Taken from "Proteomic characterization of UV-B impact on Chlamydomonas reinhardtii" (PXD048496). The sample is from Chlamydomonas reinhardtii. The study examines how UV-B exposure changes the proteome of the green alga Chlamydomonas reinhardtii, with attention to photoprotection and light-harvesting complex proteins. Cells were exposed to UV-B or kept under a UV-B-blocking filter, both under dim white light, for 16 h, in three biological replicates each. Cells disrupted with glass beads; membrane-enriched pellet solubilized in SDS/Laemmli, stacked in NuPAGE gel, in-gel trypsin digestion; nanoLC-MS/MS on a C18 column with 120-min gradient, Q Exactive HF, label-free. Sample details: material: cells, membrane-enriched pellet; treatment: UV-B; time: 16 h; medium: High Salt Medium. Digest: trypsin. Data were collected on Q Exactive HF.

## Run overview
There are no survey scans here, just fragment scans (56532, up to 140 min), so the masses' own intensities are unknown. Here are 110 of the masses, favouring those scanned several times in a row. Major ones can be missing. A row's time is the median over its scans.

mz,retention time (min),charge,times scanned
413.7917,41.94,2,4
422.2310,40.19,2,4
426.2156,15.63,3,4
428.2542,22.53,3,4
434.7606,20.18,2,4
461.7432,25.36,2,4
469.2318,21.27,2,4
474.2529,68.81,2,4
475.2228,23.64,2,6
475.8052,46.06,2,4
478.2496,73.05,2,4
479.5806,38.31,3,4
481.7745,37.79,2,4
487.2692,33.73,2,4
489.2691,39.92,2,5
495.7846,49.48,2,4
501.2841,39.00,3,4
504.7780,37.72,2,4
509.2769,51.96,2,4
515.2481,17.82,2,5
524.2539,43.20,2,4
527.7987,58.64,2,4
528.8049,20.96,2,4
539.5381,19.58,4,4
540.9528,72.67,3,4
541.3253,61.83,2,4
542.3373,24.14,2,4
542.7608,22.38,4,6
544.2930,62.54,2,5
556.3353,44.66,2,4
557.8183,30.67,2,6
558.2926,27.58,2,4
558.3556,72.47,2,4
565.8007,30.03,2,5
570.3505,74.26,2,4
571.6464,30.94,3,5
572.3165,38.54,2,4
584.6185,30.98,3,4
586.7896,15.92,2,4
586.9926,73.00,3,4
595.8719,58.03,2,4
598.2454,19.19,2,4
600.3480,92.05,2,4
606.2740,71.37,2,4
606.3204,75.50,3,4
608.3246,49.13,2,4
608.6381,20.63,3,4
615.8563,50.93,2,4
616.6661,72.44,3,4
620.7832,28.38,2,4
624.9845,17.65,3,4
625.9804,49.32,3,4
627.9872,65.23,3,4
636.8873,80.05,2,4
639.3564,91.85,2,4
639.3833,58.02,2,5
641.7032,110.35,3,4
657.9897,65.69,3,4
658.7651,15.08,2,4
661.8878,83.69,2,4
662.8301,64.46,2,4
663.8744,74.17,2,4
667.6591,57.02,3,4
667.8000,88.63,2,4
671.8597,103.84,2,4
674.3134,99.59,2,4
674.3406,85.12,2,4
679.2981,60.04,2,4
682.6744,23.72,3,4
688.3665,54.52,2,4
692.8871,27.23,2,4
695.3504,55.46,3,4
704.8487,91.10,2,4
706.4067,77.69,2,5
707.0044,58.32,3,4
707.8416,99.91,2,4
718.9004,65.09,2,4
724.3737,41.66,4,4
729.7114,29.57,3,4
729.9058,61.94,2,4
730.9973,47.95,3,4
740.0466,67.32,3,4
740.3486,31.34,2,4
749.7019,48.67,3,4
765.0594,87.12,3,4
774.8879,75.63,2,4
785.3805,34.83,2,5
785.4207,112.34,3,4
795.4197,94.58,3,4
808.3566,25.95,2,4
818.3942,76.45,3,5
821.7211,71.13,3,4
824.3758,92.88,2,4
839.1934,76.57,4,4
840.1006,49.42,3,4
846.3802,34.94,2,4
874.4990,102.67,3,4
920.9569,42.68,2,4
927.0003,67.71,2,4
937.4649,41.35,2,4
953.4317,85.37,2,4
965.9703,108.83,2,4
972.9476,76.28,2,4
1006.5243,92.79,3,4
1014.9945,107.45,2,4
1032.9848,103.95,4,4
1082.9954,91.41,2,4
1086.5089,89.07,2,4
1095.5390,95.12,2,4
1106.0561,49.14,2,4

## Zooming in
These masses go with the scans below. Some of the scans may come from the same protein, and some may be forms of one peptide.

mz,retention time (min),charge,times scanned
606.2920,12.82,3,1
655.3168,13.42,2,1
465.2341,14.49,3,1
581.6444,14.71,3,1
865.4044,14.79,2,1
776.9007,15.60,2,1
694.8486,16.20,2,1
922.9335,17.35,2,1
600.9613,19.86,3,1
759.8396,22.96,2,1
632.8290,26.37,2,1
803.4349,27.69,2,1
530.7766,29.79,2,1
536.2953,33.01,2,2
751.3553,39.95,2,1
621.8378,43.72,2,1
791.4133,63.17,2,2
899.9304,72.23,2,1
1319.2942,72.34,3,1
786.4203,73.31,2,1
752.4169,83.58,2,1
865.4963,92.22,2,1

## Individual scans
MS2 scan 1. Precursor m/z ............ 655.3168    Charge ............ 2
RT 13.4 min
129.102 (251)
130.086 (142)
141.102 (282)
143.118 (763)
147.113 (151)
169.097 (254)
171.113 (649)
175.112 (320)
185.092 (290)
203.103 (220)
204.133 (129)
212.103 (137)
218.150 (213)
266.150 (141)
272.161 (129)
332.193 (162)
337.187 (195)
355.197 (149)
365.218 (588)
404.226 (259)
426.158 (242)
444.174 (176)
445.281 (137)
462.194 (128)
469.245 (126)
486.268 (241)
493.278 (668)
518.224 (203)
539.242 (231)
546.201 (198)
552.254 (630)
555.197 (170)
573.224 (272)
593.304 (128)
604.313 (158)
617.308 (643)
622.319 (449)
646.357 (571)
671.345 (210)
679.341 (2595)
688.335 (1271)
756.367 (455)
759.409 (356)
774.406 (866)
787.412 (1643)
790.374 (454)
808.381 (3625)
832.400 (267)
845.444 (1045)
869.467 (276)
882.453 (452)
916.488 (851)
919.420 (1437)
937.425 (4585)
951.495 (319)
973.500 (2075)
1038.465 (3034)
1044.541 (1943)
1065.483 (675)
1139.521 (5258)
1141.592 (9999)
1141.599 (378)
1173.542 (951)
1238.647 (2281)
Peptide candidates:
1. AVTTEEGEQFAK (prob. 99%)
From: GTP-binding protein YPTC4 (YPTC4, Q39570)
Labelled peaks: y1-H2O+ = 129.102; y1-NH3+ = 130.086; a2+ = 143.118; y1+ = 147.113; b2+ = 171.113; TT-H2O internal = 185.092; TT internal = 203.103; y2+ = 218.150; b3+ = 272.161; b4-H2O+ = 355.197; y3+ = 365.218; EGEQ internal = 444.174; y4+ = 493.278; y5-H2O+ = 604.313; y5+ = 622.319; y6+ = 679.341; y7-H2O+ = 790.374; y7+ = 808.381; y8-H2O+ = 919.420; y8+ = 937.425; y9+ = 1038.465; y10+ = 1139.521
Probable co-eluting peptide: KSGVNMAVPTGGSQSNIQGK (3+), giving y2+ = 204.133; y3+ = 332.193; b5+ = 486.268; b6+ = 617.308; y7+ = 774.406; b8+ = 787.412

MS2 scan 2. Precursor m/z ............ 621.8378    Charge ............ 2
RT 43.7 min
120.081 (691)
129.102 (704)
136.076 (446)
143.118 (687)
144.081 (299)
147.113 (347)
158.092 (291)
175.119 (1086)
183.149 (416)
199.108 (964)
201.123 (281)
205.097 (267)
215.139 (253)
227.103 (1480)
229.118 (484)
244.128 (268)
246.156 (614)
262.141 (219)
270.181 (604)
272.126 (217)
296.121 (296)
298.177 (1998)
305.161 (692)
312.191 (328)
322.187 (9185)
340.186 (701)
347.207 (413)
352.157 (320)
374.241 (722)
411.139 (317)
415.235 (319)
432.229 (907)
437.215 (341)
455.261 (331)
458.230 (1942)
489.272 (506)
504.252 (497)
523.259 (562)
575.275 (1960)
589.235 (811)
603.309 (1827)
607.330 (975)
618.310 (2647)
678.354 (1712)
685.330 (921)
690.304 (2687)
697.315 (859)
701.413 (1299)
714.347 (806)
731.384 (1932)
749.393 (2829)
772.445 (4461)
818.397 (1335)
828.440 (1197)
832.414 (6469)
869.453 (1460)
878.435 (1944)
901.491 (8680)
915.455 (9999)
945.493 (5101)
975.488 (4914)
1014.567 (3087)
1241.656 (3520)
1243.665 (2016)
Peptide candidates:
1. [+27.9949]-VAVLTQNDNIK (prob. 85%)
From: Ribosomal protein (CHLRE_02g088900v5, A8I8Z4)
Labelled peaks: y1-H2O+ = 129.102; y1+ = 147.113; b2+ = 199.108; a3+ = 270.181; b3+ = 298.177; y3+ = 374.241; y4+ = 489.272; y5+ = 603.309; y6-NH3+ = 714.347; y7+ = 832.414; y8+ = 945.493

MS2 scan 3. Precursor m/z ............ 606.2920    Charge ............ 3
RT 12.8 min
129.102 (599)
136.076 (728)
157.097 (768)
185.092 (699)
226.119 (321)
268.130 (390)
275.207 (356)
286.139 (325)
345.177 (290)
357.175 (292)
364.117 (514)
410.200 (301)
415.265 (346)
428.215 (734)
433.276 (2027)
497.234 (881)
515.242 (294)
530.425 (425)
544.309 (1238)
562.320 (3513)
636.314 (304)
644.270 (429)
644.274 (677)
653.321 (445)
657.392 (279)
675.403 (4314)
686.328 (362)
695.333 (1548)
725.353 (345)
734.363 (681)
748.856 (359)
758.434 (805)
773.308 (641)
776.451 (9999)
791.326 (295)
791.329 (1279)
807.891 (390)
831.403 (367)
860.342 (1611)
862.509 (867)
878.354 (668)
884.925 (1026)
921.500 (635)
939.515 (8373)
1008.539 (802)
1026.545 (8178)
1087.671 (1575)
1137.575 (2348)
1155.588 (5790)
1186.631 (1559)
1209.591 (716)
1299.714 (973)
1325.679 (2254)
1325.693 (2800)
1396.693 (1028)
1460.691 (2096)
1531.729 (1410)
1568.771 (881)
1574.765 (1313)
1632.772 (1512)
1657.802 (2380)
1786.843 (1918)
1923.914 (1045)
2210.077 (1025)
Peptide candidates:
1. SPTAASM[+15.9949]ESYTLEGTKK (prob. 99%)
From: Uncharacterized protein (CHLRE_01g051500v5, A8HNG8)
Labelled peaks: y1-H2O+ = 129.102; immonium Y = 136.076; a2+ = 157.097; b2+ = 185.092; b3-H2O+ = 268.130; y2+ = 275.207; b3+ = 286.139; b4+ = 357.175; SM[+15.9949]E internal = 364.117; b5-H2O+ = 410.200; y4-H2O+ = 415.265; b5+ = 428.215; y4+ = 433.276; b6-H2O+ = 497.234; b6+ = 515.242; y5-H2O+ = 544.309; y5+ = 562.320; b7-H2O+ = 644.270; y6-H2O+ = 657.392; y6+ = 675.403; y12-H2O++ = 686.328; y12++ = 695.333; y7-H2O+ = 758.434; b8-H2O+ = 773.308; y7+ = 776.451; b8+ = 791.326; y15-H2O++ = 807.891; b9-H2O+ = 860.342; b9+ = 878.354; y8-H2O+ = 921.500; y8+ = 939.515; y9-H2O+ = 1008.539; y9+ = 1026.545; y10-H2O+ = 1137.575; y10+ = 1155.588; y13-CH4SO+ = 1396.693; y13+ = 1460.691; y14+ = 1531.729; y15-CH4SO+ = 1568.771; y15+ = 1632.772

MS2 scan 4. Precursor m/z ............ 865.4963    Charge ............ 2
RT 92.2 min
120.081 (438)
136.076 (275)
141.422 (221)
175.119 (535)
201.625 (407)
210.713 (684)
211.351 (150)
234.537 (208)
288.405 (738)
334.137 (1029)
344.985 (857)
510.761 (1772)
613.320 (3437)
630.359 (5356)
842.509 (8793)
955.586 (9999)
Peptide candidates:
1. FGELQSLLLVPVSTAR (prob. 90%)
From: Uncharacterized protein (CHLRE_17g744897v5, A0A2K3CS08)
Labelled peaks: immonium F = 120.081; y1+ = 175.119; b3+ = 334.137; y6-NH3+ = 613.320; y6+ = 630.359; y8+ = 842.509; y9+ = 955.586

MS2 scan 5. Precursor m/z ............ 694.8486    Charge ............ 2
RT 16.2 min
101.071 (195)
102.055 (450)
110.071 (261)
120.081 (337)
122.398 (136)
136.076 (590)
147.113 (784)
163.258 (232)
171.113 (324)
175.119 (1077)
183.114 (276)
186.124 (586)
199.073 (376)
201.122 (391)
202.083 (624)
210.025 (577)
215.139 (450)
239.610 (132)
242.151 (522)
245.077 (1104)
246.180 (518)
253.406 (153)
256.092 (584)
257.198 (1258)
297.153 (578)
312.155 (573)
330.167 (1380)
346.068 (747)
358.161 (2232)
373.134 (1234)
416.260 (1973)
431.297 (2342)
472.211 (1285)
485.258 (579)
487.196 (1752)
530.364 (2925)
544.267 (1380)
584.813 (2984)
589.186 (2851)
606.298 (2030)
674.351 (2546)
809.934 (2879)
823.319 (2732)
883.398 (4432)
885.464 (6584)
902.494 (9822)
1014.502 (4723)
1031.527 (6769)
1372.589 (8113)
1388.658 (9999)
Peptide candidates:
1. [+27.9949]-SELENEEVGKVK (prob. 85%)
From: Uncharacterized protein (CHLRE_13g573250v5, A8HSU1)
Labelled peaks: immonium E = 102.055; y1+ = 147.113; GK internal = 186.124; b2+ = 245.077; y2+ = 246.180; a3+ = 330.167; b3+ = 358.161; ENE internal = 373.134; y4+ = 431.297; b4+ = 487.196; y5+ = 530.364; y8-NH3+ = 885.464; y8+ = 902.494; y9-NH3+ = 1014.502; y9+ = 1031.527

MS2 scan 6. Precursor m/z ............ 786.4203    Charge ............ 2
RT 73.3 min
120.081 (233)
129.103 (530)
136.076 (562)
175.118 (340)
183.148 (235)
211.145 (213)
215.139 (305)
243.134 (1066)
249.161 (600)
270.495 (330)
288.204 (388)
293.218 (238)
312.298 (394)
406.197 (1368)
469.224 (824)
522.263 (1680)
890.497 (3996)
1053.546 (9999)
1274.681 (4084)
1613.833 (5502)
Peptide candidates:
1. LEYLYPLYVDGVK (prob. 90%)
From: Polycystin cation channel PKD1/PKD2 domain-containing protein (CHLRE_17g715300v5, A0A2K3CPX6)
Labelled peaks: y1-H2O+ = 129.103; immonium Y = 136.076; PL-CO internal = 183.148; PL internal = 211.145; a2+ = 215.139; b2+ = 243.134; b3+ = 406.197; y8+ = 890.497; y9+ = 1053.546

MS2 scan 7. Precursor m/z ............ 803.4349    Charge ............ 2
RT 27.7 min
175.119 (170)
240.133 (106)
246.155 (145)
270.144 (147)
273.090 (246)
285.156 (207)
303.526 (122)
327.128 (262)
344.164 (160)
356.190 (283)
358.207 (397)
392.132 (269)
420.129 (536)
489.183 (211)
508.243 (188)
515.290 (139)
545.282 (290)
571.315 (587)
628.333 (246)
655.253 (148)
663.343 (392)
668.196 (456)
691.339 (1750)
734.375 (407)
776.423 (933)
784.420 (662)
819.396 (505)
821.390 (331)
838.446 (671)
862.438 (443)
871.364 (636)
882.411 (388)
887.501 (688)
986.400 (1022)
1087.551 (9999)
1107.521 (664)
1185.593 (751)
Peptide candidates:
1. NAVAVLEAPNPTAPGGK (prob. 90%)
From: Uncharacterized protein (CHLRE_12g492350v5, A0A2K3D1X5)
Labelled peaks: b3+ = 285.156; b4+ = 356.190; y4+ = 358.207; y9+ = 838.446

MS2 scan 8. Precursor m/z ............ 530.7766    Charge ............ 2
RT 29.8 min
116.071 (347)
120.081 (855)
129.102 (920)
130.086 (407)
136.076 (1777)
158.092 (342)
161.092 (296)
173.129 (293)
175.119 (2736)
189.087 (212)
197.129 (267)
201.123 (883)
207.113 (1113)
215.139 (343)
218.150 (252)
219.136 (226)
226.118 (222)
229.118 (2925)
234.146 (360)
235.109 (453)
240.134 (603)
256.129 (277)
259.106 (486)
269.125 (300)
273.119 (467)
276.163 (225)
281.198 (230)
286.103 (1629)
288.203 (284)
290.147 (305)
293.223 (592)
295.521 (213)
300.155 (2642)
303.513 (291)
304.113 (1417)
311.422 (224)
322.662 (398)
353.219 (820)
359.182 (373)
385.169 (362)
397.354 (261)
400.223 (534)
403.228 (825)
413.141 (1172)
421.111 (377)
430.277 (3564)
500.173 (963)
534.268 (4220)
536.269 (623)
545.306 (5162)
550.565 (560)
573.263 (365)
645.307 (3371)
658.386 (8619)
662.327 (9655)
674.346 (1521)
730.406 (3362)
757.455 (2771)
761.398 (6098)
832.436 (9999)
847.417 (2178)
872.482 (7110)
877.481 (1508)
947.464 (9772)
Peptide candidates:
1. LDAVQMIDR (prob. 99%)
From: Uncharacterized protein (CHLRE_13g576400v5, A8HT91)
Labelled peaks: y1-NH3+ = 158.092; y1+ = 175.119; a2+ = 201.123; b2+ = 229.118; y2-NH3+ = 273.119; y2+ = 290.147; b3+ = 300.155; y5-H2O++ = 322.662; y3+ = 403.228; y4+ = 534.268; y5-NH3+ = 645.307; y5+ = 662.327; y6+ = 761.398; y7+ = 832.436; y8+ = 947.464
Probable co-eluting peptide: STDVIDAIAR (2+), giving b2+ = 189.087; b3+ = 304.113; y4+ = 430.277; y5+ = 545.306; y6+ = 658.386; y7+ = 757.455; y8+ = 872.482

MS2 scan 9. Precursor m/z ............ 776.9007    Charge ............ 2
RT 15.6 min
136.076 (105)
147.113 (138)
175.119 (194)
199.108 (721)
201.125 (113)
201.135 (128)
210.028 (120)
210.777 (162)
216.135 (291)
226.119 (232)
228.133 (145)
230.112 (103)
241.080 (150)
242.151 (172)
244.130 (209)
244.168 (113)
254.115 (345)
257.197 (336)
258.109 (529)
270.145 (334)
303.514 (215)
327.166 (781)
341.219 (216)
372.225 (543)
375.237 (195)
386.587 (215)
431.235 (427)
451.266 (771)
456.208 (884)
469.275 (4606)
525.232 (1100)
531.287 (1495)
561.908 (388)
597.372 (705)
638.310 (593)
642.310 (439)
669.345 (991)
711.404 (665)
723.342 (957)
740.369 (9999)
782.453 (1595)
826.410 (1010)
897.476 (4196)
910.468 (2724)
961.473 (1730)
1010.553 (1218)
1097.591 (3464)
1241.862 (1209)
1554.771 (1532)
Peptide candidates:
1. [+27.9949]-AVQESIDANKPPGAK (prob. 90%)
From: Ribosomal protein (CHLRE_02g088900v5, A8I8Z4)
Labelled peaks: y1+ = 147.113; b2+ = 199.108; y2-NH3+ = 201.125; PGA internal = 226.119; VQ internal = 228.133; QE-CO internal = 230.112; QE internal = 258.109; b3+ = 327.166; y4+ = 372.225; b4+ = 456.208; y5+ = 469.275; b5-H2O+ = 525.232; y6+ = 597.372; b6-H2O+ = 638.310; y13-NH3++ = 669.345; y7+ = 711.404; y8+ = 782.453; y9+ = 897.476; y10+ = 1010.553; y11+ = 1097.591

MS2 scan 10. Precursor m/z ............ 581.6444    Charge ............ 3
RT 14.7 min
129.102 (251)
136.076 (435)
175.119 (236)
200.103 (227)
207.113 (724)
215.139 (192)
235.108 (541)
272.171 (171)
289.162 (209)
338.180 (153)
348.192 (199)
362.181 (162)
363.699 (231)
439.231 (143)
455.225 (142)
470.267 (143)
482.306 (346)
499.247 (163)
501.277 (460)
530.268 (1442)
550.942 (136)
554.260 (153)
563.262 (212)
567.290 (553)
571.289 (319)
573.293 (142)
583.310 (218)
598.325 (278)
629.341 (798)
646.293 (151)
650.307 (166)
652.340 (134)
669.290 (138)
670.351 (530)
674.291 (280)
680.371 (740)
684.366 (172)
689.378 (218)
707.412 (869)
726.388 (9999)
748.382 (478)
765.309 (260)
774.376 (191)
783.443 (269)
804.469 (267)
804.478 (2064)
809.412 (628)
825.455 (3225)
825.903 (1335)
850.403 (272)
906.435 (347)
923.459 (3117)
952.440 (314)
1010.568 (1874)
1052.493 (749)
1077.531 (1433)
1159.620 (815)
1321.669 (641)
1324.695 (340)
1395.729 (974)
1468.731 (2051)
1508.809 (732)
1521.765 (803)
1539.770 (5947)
Peptide candidates:
1. AYLAENAGKVPVGSNPR (prob. 99%)
From: Large ribosomal subunit protein bL28c (CHLRE_06g265800v5, A8HWS8)
Labelled peaks: immonium Y = 136.076; y1+ = 175.119; a2+ = 207.113; b2+ = 235.108; y2+ = 272.171; b3+ = 348.192; y7++ = 363.699; PVGSN internal = 455.225; y5+ = 530.268; y12++ = 598.325; y6+ = 629.341; b14-H2O++ = 670.351; y7+ = 726.388; y8+ = 825.455; y10+ = 1010.568; y13+ = 1324.695; y14+ = 1395.729; y15+ = 1508.809

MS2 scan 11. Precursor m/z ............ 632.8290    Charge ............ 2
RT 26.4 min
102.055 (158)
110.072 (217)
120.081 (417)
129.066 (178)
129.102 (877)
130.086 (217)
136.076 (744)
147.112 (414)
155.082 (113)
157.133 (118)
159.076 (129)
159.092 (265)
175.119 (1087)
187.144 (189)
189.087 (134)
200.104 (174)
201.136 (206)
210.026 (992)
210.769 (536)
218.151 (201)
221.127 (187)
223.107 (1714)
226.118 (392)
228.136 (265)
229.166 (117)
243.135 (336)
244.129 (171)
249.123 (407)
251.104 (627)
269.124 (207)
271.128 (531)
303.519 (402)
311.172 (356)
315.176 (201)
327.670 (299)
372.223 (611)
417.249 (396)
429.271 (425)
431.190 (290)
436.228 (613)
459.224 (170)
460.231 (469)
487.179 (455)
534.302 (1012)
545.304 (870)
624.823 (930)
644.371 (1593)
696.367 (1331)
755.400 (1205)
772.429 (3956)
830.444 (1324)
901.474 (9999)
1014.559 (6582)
Peptide candidates:
1. SYIEQVQLER (prob. 99%)
From: CYTH domain-containing protein (CHLRE_13g590300v5, A0A2K3D121)
Labelled peaks: immonium E = 102.055; immonium Y = 136.076; y1+ = 175.119; a2+ = 223.107; QV internal = 228.136; IE internal = 243.135; b2+ = 251.104; y3+ = 417.249; y4+ = 545.304; y5+ = 644.371; y6-NH3+ = 755.400; y6+ = 772.429; y7+ = 901.474; y8+ = 1014.559

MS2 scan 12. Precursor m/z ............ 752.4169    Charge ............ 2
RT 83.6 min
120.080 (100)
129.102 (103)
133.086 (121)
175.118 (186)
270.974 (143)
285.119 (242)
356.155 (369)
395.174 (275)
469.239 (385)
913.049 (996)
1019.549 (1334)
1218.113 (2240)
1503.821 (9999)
Peptide candidates:
1. [+27.9949]-GAAGALLVYDITRR (prob. 35%)
From: GTP-binding protein YPTC4 (YPTC4, Q39570), if the peptide is right
Labelled peaks: y1+ = 175.118; b4+ = 285.119; b5+ = 356.155; b6+ = 469.239; precursor+ = 1503.821

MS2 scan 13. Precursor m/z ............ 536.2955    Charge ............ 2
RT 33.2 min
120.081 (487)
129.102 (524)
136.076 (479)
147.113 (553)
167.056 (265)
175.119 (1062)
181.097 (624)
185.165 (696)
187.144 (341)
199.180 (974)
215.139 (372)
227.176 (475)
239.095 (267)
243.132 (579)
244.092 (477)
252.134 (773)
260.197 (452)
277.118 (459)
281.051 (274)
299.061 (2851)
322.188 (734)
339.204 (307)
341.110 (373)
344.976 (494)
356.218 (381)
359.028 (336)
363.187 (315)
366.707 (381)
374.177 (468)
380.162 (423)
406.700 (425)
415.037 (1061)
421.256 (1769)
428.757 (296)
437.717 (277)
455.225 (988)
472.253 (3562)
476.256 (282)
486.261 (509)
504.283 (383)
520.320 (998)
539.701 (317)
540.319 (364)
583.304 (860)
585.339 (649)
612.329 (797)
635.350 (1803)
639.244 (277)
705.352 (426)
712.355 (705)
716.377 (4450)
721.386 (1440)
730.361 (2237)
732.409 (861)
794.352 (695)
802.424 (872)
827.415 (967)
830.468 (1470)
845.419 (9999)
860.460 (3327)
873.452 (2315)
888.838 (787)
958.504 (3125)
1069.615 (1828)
Peptide candidates:
1. ILEMIPAER (prob. 99%)
From: Uncharacterized protein (CHLRE_13g576400v5, A8HT91)
Labelled peaks: y1+ = 175.119; a2+ = 199.180; b2+ = 227.176; b3+ = 356.218; LEM internal = 374.177; y4-NH3+ = 455.225; y4+ = 472.253; y5+ = 585.339; y6+ = 716.377; y7-H2O+ = 827.415; y7+ = 845.419; y8+ = 958.504

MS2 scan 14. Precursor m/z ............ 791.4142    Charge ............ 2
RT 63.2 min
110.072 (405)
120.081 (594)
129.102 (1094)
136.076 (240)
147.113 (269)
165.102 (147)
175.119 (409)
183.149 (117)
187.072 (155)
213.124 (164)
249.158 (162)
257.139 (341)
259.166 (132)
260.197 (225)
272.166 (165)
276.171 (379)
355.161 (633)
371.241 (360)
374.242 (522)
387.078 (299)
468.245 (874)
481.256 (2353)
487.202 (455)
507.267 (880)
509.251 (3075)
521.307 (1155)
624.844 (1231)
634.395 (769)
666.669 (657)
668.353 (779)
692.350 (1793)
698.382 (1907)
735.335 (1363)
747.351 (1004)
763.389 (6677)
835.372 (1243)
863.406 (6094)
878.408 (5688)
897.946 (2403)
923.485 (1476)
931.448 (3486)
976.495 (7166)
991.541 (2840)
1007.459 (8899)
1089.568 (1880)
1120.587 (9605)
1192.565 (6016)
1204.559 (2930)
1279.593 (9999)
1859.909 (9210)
Peptide candidates:
1. ADFKEEDLLFNLK (prob. 99%)
From: Ribosomal protein (CHLRE_02g088900v5, A8I8Z4)
Labelled peaks: immonium F = 120.081; y1-H2O+ = 129.102; y1+ = 147.113; b2+ = 187.072; y2+ = 260.197; y3+ = 374.242; y4+ = 521.307; y10++ = 624.844; y5+ = 634.395; y11++ = 698.382; y8+ = 991.541; y9+ = 1120.587

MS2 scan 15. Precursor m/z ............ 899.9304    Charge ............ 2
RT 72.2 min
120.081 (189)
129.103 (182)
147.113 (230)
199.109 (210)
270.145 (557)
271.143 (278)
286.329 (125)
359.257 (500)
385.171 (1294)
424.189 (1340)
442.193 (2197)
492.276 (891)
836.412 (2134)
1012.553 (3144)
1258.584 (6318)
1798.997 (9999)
Peptide candidates:
1. [+27.9949]-IQDGVFDVSNESYGIK (prob. 40%)
From: GTP-binding protein YPTC4 (YPTC4, Q39570), if the peptide is right
Labelled peaks: immonium F = 120.081; y1-H2O+ = 129.103; y1+ = 147.113; b2+ = 270.145; b3+ = 385.171; b4+ = 442.193; y11+ = 1258.584

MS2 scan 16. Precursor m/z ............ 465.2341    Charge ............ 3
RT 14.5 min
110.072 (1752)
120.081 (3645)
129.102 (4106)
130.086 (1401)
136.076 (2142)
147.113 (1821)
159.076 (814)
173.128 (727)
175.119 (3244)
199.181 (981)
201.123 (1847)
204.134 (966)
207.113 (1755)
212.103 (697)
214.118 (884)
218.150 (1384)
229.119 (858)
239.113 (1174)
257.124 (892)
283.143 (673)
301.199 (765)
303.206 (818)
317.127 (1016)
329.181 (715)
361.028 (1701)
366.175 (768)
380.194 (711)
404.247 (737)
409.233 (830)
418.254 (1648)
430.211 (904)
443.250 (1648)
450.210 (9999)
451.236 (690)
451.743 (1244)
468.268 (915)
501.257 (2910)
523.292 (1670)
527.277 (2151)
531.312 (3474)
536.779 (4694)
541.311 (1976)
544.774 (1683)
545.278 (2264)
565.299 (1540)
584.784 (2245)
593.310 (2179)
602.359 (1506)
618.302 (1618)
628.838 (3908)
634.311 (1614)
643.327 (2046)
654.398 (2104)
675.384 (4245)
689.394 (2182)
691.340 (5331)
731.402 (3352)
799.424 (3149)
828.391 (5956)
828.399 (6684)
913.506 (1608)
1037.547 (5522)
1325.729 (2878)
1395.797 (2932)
Peptide candidates:
1. ASFGETM[+15.9949]LHTVGK (prob. 90%)
From: J domain-containing protein (CHLRE_06g260350v5, A0A2K3DMQ4)
Labelled peaks: immonium H = 110.072; immonium F = 120.081; y1-H2O+ = 129.102; y1-NH3+ = 130.086; y1+ = 147.113; b2+ = 159.076; y2+ = 204.134; y3+ = 303.206; y4+ = 404.247; y8++ = 451.743; y5-H2O+ = 523.292; y5+ = 541.311; y10++ = 544.774; y10++ isotope = 545.278; y11++ = 618.302; y6+ = 654.398

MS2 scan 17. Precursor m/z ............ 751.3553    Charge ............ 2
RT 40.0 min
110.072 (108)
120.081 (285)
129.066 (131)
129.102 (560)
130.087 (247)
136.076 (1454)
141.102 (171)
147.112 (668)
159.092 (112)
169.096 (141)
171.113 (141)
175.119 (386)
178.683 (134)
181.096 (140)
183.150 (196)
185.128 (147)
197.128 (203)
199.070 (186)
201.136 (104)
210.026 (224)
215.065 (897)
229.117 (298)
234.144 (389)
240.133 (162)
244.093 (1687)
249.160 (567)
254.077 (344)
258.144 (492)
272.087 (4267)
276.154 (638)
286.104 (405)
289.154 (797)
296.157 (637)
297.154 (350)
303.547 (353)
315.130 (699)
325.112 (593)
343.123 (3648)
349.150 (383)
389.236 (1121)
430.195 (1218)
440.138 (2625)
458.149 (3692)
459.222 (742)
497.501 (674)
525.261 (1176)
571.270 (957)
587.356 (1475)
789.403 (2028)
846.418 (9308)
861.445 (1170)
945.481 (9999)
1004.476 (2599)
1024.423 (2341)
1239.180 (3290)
Peptide candidates:
1. [+27.9949]-DAGADVVGGDDLIEK (prob. 90%)
From: Ribosomal protein (CHLRE_02g088900v5, A8I8Z4)
Labelled peaks: AG internal = 129.066; y1-H2O+ = 129.102; y1-NH3+ = 130.087; y1+ = 147.112; b2+ = 215.065; DL internal = 229.117; a3+ = 244.093; b3-H2O+ = 254.077; y2-H2O+ = 258.144; b3+ = 272.087; y2+ = 276.154; a4+ = 315.130; b4-H2O+ = 325.112; b4+ = 343.123; y3+ = 389.236; b5-H2O+ = 440.138; b5+ = 458.149; y7+ = 789.403; y8+ = 846.418; y9+ = 945.481

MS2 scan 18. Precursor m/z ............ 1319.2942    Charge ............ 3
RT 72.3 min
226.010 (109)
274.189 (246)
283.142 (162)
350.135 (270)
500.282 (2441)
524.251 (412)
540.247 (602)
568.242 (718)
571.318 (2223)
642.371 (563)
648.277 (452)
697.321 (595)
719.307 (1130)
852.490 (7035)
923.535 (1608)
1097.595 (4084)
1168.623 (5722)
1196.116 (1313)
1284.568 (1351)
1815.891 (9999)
Peptide candidates: unidentified

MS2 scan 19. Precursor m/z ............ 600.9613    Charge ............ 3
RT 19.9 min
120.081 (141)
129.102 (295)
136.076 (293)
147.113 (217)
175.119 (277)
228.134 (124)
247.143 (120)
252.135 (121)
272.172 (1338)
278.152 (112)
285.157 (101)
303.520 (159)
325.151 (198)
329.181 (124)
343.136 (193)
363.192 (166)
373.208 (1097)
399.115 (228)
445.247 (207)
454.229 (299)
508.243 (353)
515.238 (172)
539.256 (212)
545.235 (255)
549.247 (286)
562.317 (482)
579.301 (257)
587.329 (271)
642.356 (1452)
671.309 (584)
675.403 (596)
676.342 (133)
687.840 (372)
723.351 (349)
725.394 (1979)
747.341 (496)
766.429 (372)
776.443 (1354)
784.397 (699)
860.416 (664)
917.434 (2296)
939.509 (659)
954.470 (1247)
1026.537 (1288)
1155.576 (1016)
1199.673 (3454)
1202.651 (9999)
Compared with scan 3, the neutral mass is about 15.99 Da lighter. Shared peaks include scan 3's b6+, y5+, y6+, y7+, y8+, y9+ and y10+.
Peptide candidates:
1. SPTAASMESYTLEGTKK (prob. 99%)
From: Uncharacterized protein (CHLRE_01g051500v5, A8HNG8)
Labelled peaks: y1-H2O+ = 129.102; immonium Y = 136.076; y1+ = 147.113; b6+ = 515.238; y5+ = 562.317; y6+ = 675.403; y7+ = 776.443; y8+ = 939.509; y9+ = 1026.537; y10+ = 1155.576

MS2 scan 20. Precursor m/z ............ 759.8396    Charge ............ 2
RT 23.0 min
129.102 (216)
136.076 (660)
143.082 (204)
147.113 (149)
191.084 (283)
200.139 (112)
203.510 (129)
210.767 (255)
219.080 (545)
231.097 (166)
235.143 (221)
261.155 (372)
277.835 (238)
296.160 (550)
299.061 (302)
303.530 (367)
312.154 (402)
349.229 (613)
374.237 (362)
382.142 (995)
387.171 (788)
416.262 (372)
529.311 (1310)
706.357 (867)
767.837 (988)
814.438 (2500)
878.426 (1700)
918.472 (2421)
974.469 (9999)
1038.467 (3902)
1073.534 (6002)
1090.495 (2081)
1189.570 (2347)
Peptide candidates:
1. SMYVC[+57.0215]TTM[+15.9949]GPSLR (prob. 90%)
From: Ribosomal protein (CHLRE_02g088900v5, A8I8Z4)
Labelled peaks: immonium Y = 136.076; a2+ = 191.084; b2+ = 219.080; b3+ = 382.142; y5+ = 529.311; y8-CH4SO+ = 814.438; y9-CH4SO+ = 974.469; y9+ = 1038.467; y10-CH4SO+ = 1073.534

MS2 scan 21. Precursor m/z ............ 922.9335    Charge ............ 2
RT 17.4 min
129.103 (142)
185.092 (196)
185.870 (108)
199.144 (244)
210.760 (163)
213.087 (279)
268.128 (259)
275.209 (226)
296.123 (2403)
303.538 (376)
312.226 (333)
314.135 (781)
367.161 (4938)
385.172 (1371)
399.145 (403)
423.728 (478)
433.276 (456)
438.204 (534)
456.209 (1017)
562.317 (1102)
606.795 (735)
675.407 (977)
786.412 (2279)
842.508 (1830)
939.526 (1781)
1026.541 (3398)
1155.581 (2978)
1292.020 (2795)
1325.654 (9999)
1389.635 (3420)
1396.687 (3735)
Relative to scan 3, this peptide measures about 28.00 Da heavier. Shared peaks include that scan's y2+, y4+, y5+, y6+, y8+, y9+ and y10+. Shifted by that mass: that scan's b2+ to 213.087, b3+ to 314.135, b4+ to 385.172, b5+ to 456.209.
Peptide candidates:
1. [+27.9949]-SPTAASM[+15.9949]ESYTLEGTKK (prob. 90%)
From: Uncharacterized protein (CHLRE_01g051500v5, A8HNG8)
Labelled peaks: y1-H2O+ = 129.103; a2+ = 185.092; b2+ = 213.087; y2+ = 275.209; b3-H2O+ = 296.123; b3+ = 314.135; b4-H2O+ = 367.161; b4+ = 385.172; y4+ = 433.276; b5-H2O+ = 438.204; b5+ = 456.209; y5+ = 562.317; y6+ = 675.407; y8+ = 939.526; y9+ = 1026.541; y10+ = 1155.581; y12-CH4SO+ = 1325.654; y12+ = 1389.635; y13-CH4SO+ = 1396.687

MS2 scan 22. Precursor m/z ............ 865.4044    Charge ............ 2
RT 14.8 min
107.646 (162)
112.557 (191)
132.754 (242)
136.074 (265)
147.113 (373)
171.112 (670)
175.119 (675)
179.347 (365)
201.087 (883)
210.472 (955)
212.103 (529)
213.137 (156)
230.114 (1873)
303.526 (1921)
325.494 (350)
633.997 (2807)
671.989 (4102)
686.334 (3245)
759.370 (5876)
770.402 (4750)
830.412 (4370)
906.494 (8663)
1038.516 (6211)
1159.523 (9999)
Peptide candidates:
1. AVAEAEAEEAGAEAQAGR (prob. 90%)
From: Uncharacterized protein (CHLRE_17g744897v5, A0A2K3CS08)
Labelled peaks: b2+ = 171.112; y1+ = 175.119; y8+ = 759.370; y9+ = 830.412; y12+ = 1159.523

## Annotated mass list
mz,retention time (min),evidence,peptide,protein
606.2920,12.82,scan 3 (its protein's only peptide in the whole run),SPTAASM[+15.9949]ESYTLEGTKK,Uncharacterized protein (A8HNG8) (rests on one peptide)
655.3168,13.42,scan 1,AVTTEEGEQFAK,YPTC4
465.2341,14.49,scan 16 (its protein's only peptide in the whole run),ASFGETM[+15.9949]LHTVGK,J domain-containing protein (A0A2K3DMQ4) (rests on one peptide)
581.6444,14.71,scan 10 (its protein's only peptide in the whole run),AYLAENAGKVPVGSNPR,Large ribosomal subunit protein bL28c (A8HWS8) (rests on one peptide)
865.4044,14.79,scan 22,AVAEAEAEEAGAEAQAGR,Uncharacterized protein (A0A2K3CS08)
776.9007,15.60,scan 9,[+27.9949]-AVQESIDANKPPGAK,Ribosomal protein (A8I8Z4)
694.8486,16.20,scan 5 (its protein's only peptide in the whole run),[+27.9949]-SELENEEVGKVK,Uncharacterized protein (A8HSU1) (rests on one peptide)
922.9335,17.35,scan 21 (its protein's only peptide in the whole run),[+27.9949]-SPTAASM[+15.9949]ESYTLEGTKK,Uncharacterized protein (A8HNG8) (rests on one peptide)
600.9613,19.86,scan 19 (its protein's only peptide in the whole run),SPTAASMESYTLEGTKK,Uncharacterized protein (A8HNG8) (rests on one peptide)
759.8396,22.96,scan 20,SMYVC[+57.0215]TTM[+15.9949]GPSLR,Ribosomal protein (A8I8Z4)
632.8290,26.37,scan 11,SYIEQVQLER,CYTH domain-containing protein (A0A2K3D121)
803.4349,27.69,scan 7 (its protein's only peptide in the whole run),NAVAVLEAPNPTAPGGK,Uncharacterized protein (A0A2K3D1X5) (rests on one peptide)
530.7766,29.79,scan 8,LDAVQMIDR,Uncharacterized protein (A8HT91)
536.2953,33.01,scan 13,ILEMIPAER,Uncharacterized protein (A8HT91)
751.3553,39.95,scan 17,[+27.9949]-DAGADVVGGDDLIEK,Ribosomal protein (A8I8Z4)
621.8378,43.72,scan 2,[+27.9949]-VAVLTQNDNIK,Ribosomal protein (A8I8Z4)
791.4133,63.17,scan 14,ADFKEEDLLFNLK,Ribosomal protein (A8I8Z4)
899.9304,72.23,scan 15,[+27.9949]-IQDGVFDVSNESYGIK (only a guess),"YPTC4, if the peptide is right"
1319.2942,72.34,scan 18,no label,-
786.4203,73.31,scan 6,LEYLYPLYVDGVK,Polycystin cation channel PKD1/PKD2 domain-containing protein (A0A2K3CPX6)
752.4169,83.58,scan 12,[+27.9949]-GAAGALLVYDITRR (only a guess),"YPTC4, if the peptide is right"
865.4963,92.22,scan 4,FGELQSLLLVPVSTAR,Uncharacterized protein (A0A2K3CS08)

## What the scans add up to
- Scans 2, 9, 14, 17 and 20: 5 peptides of Ribosomal protein (CHLRE_02g088900v5, A8I8Z4). These scans cover residues 135-145, 149-163, 238-265 and 271-283 of its 297 residues.
- Scans 4 and 22: 2 peptides of Uncharacterized protein (CHLRE_17g744897v5, A0A2K3CS08). These scans cover residues 213-228 and 430-447 of its 453 residues.
- Scans 8 and 13: 2 peptides of Uncharacterized protein (CHLRE_13g576400v5, A8HT91). These scans cover residues 72-80 and 306-314 of its 410 residues.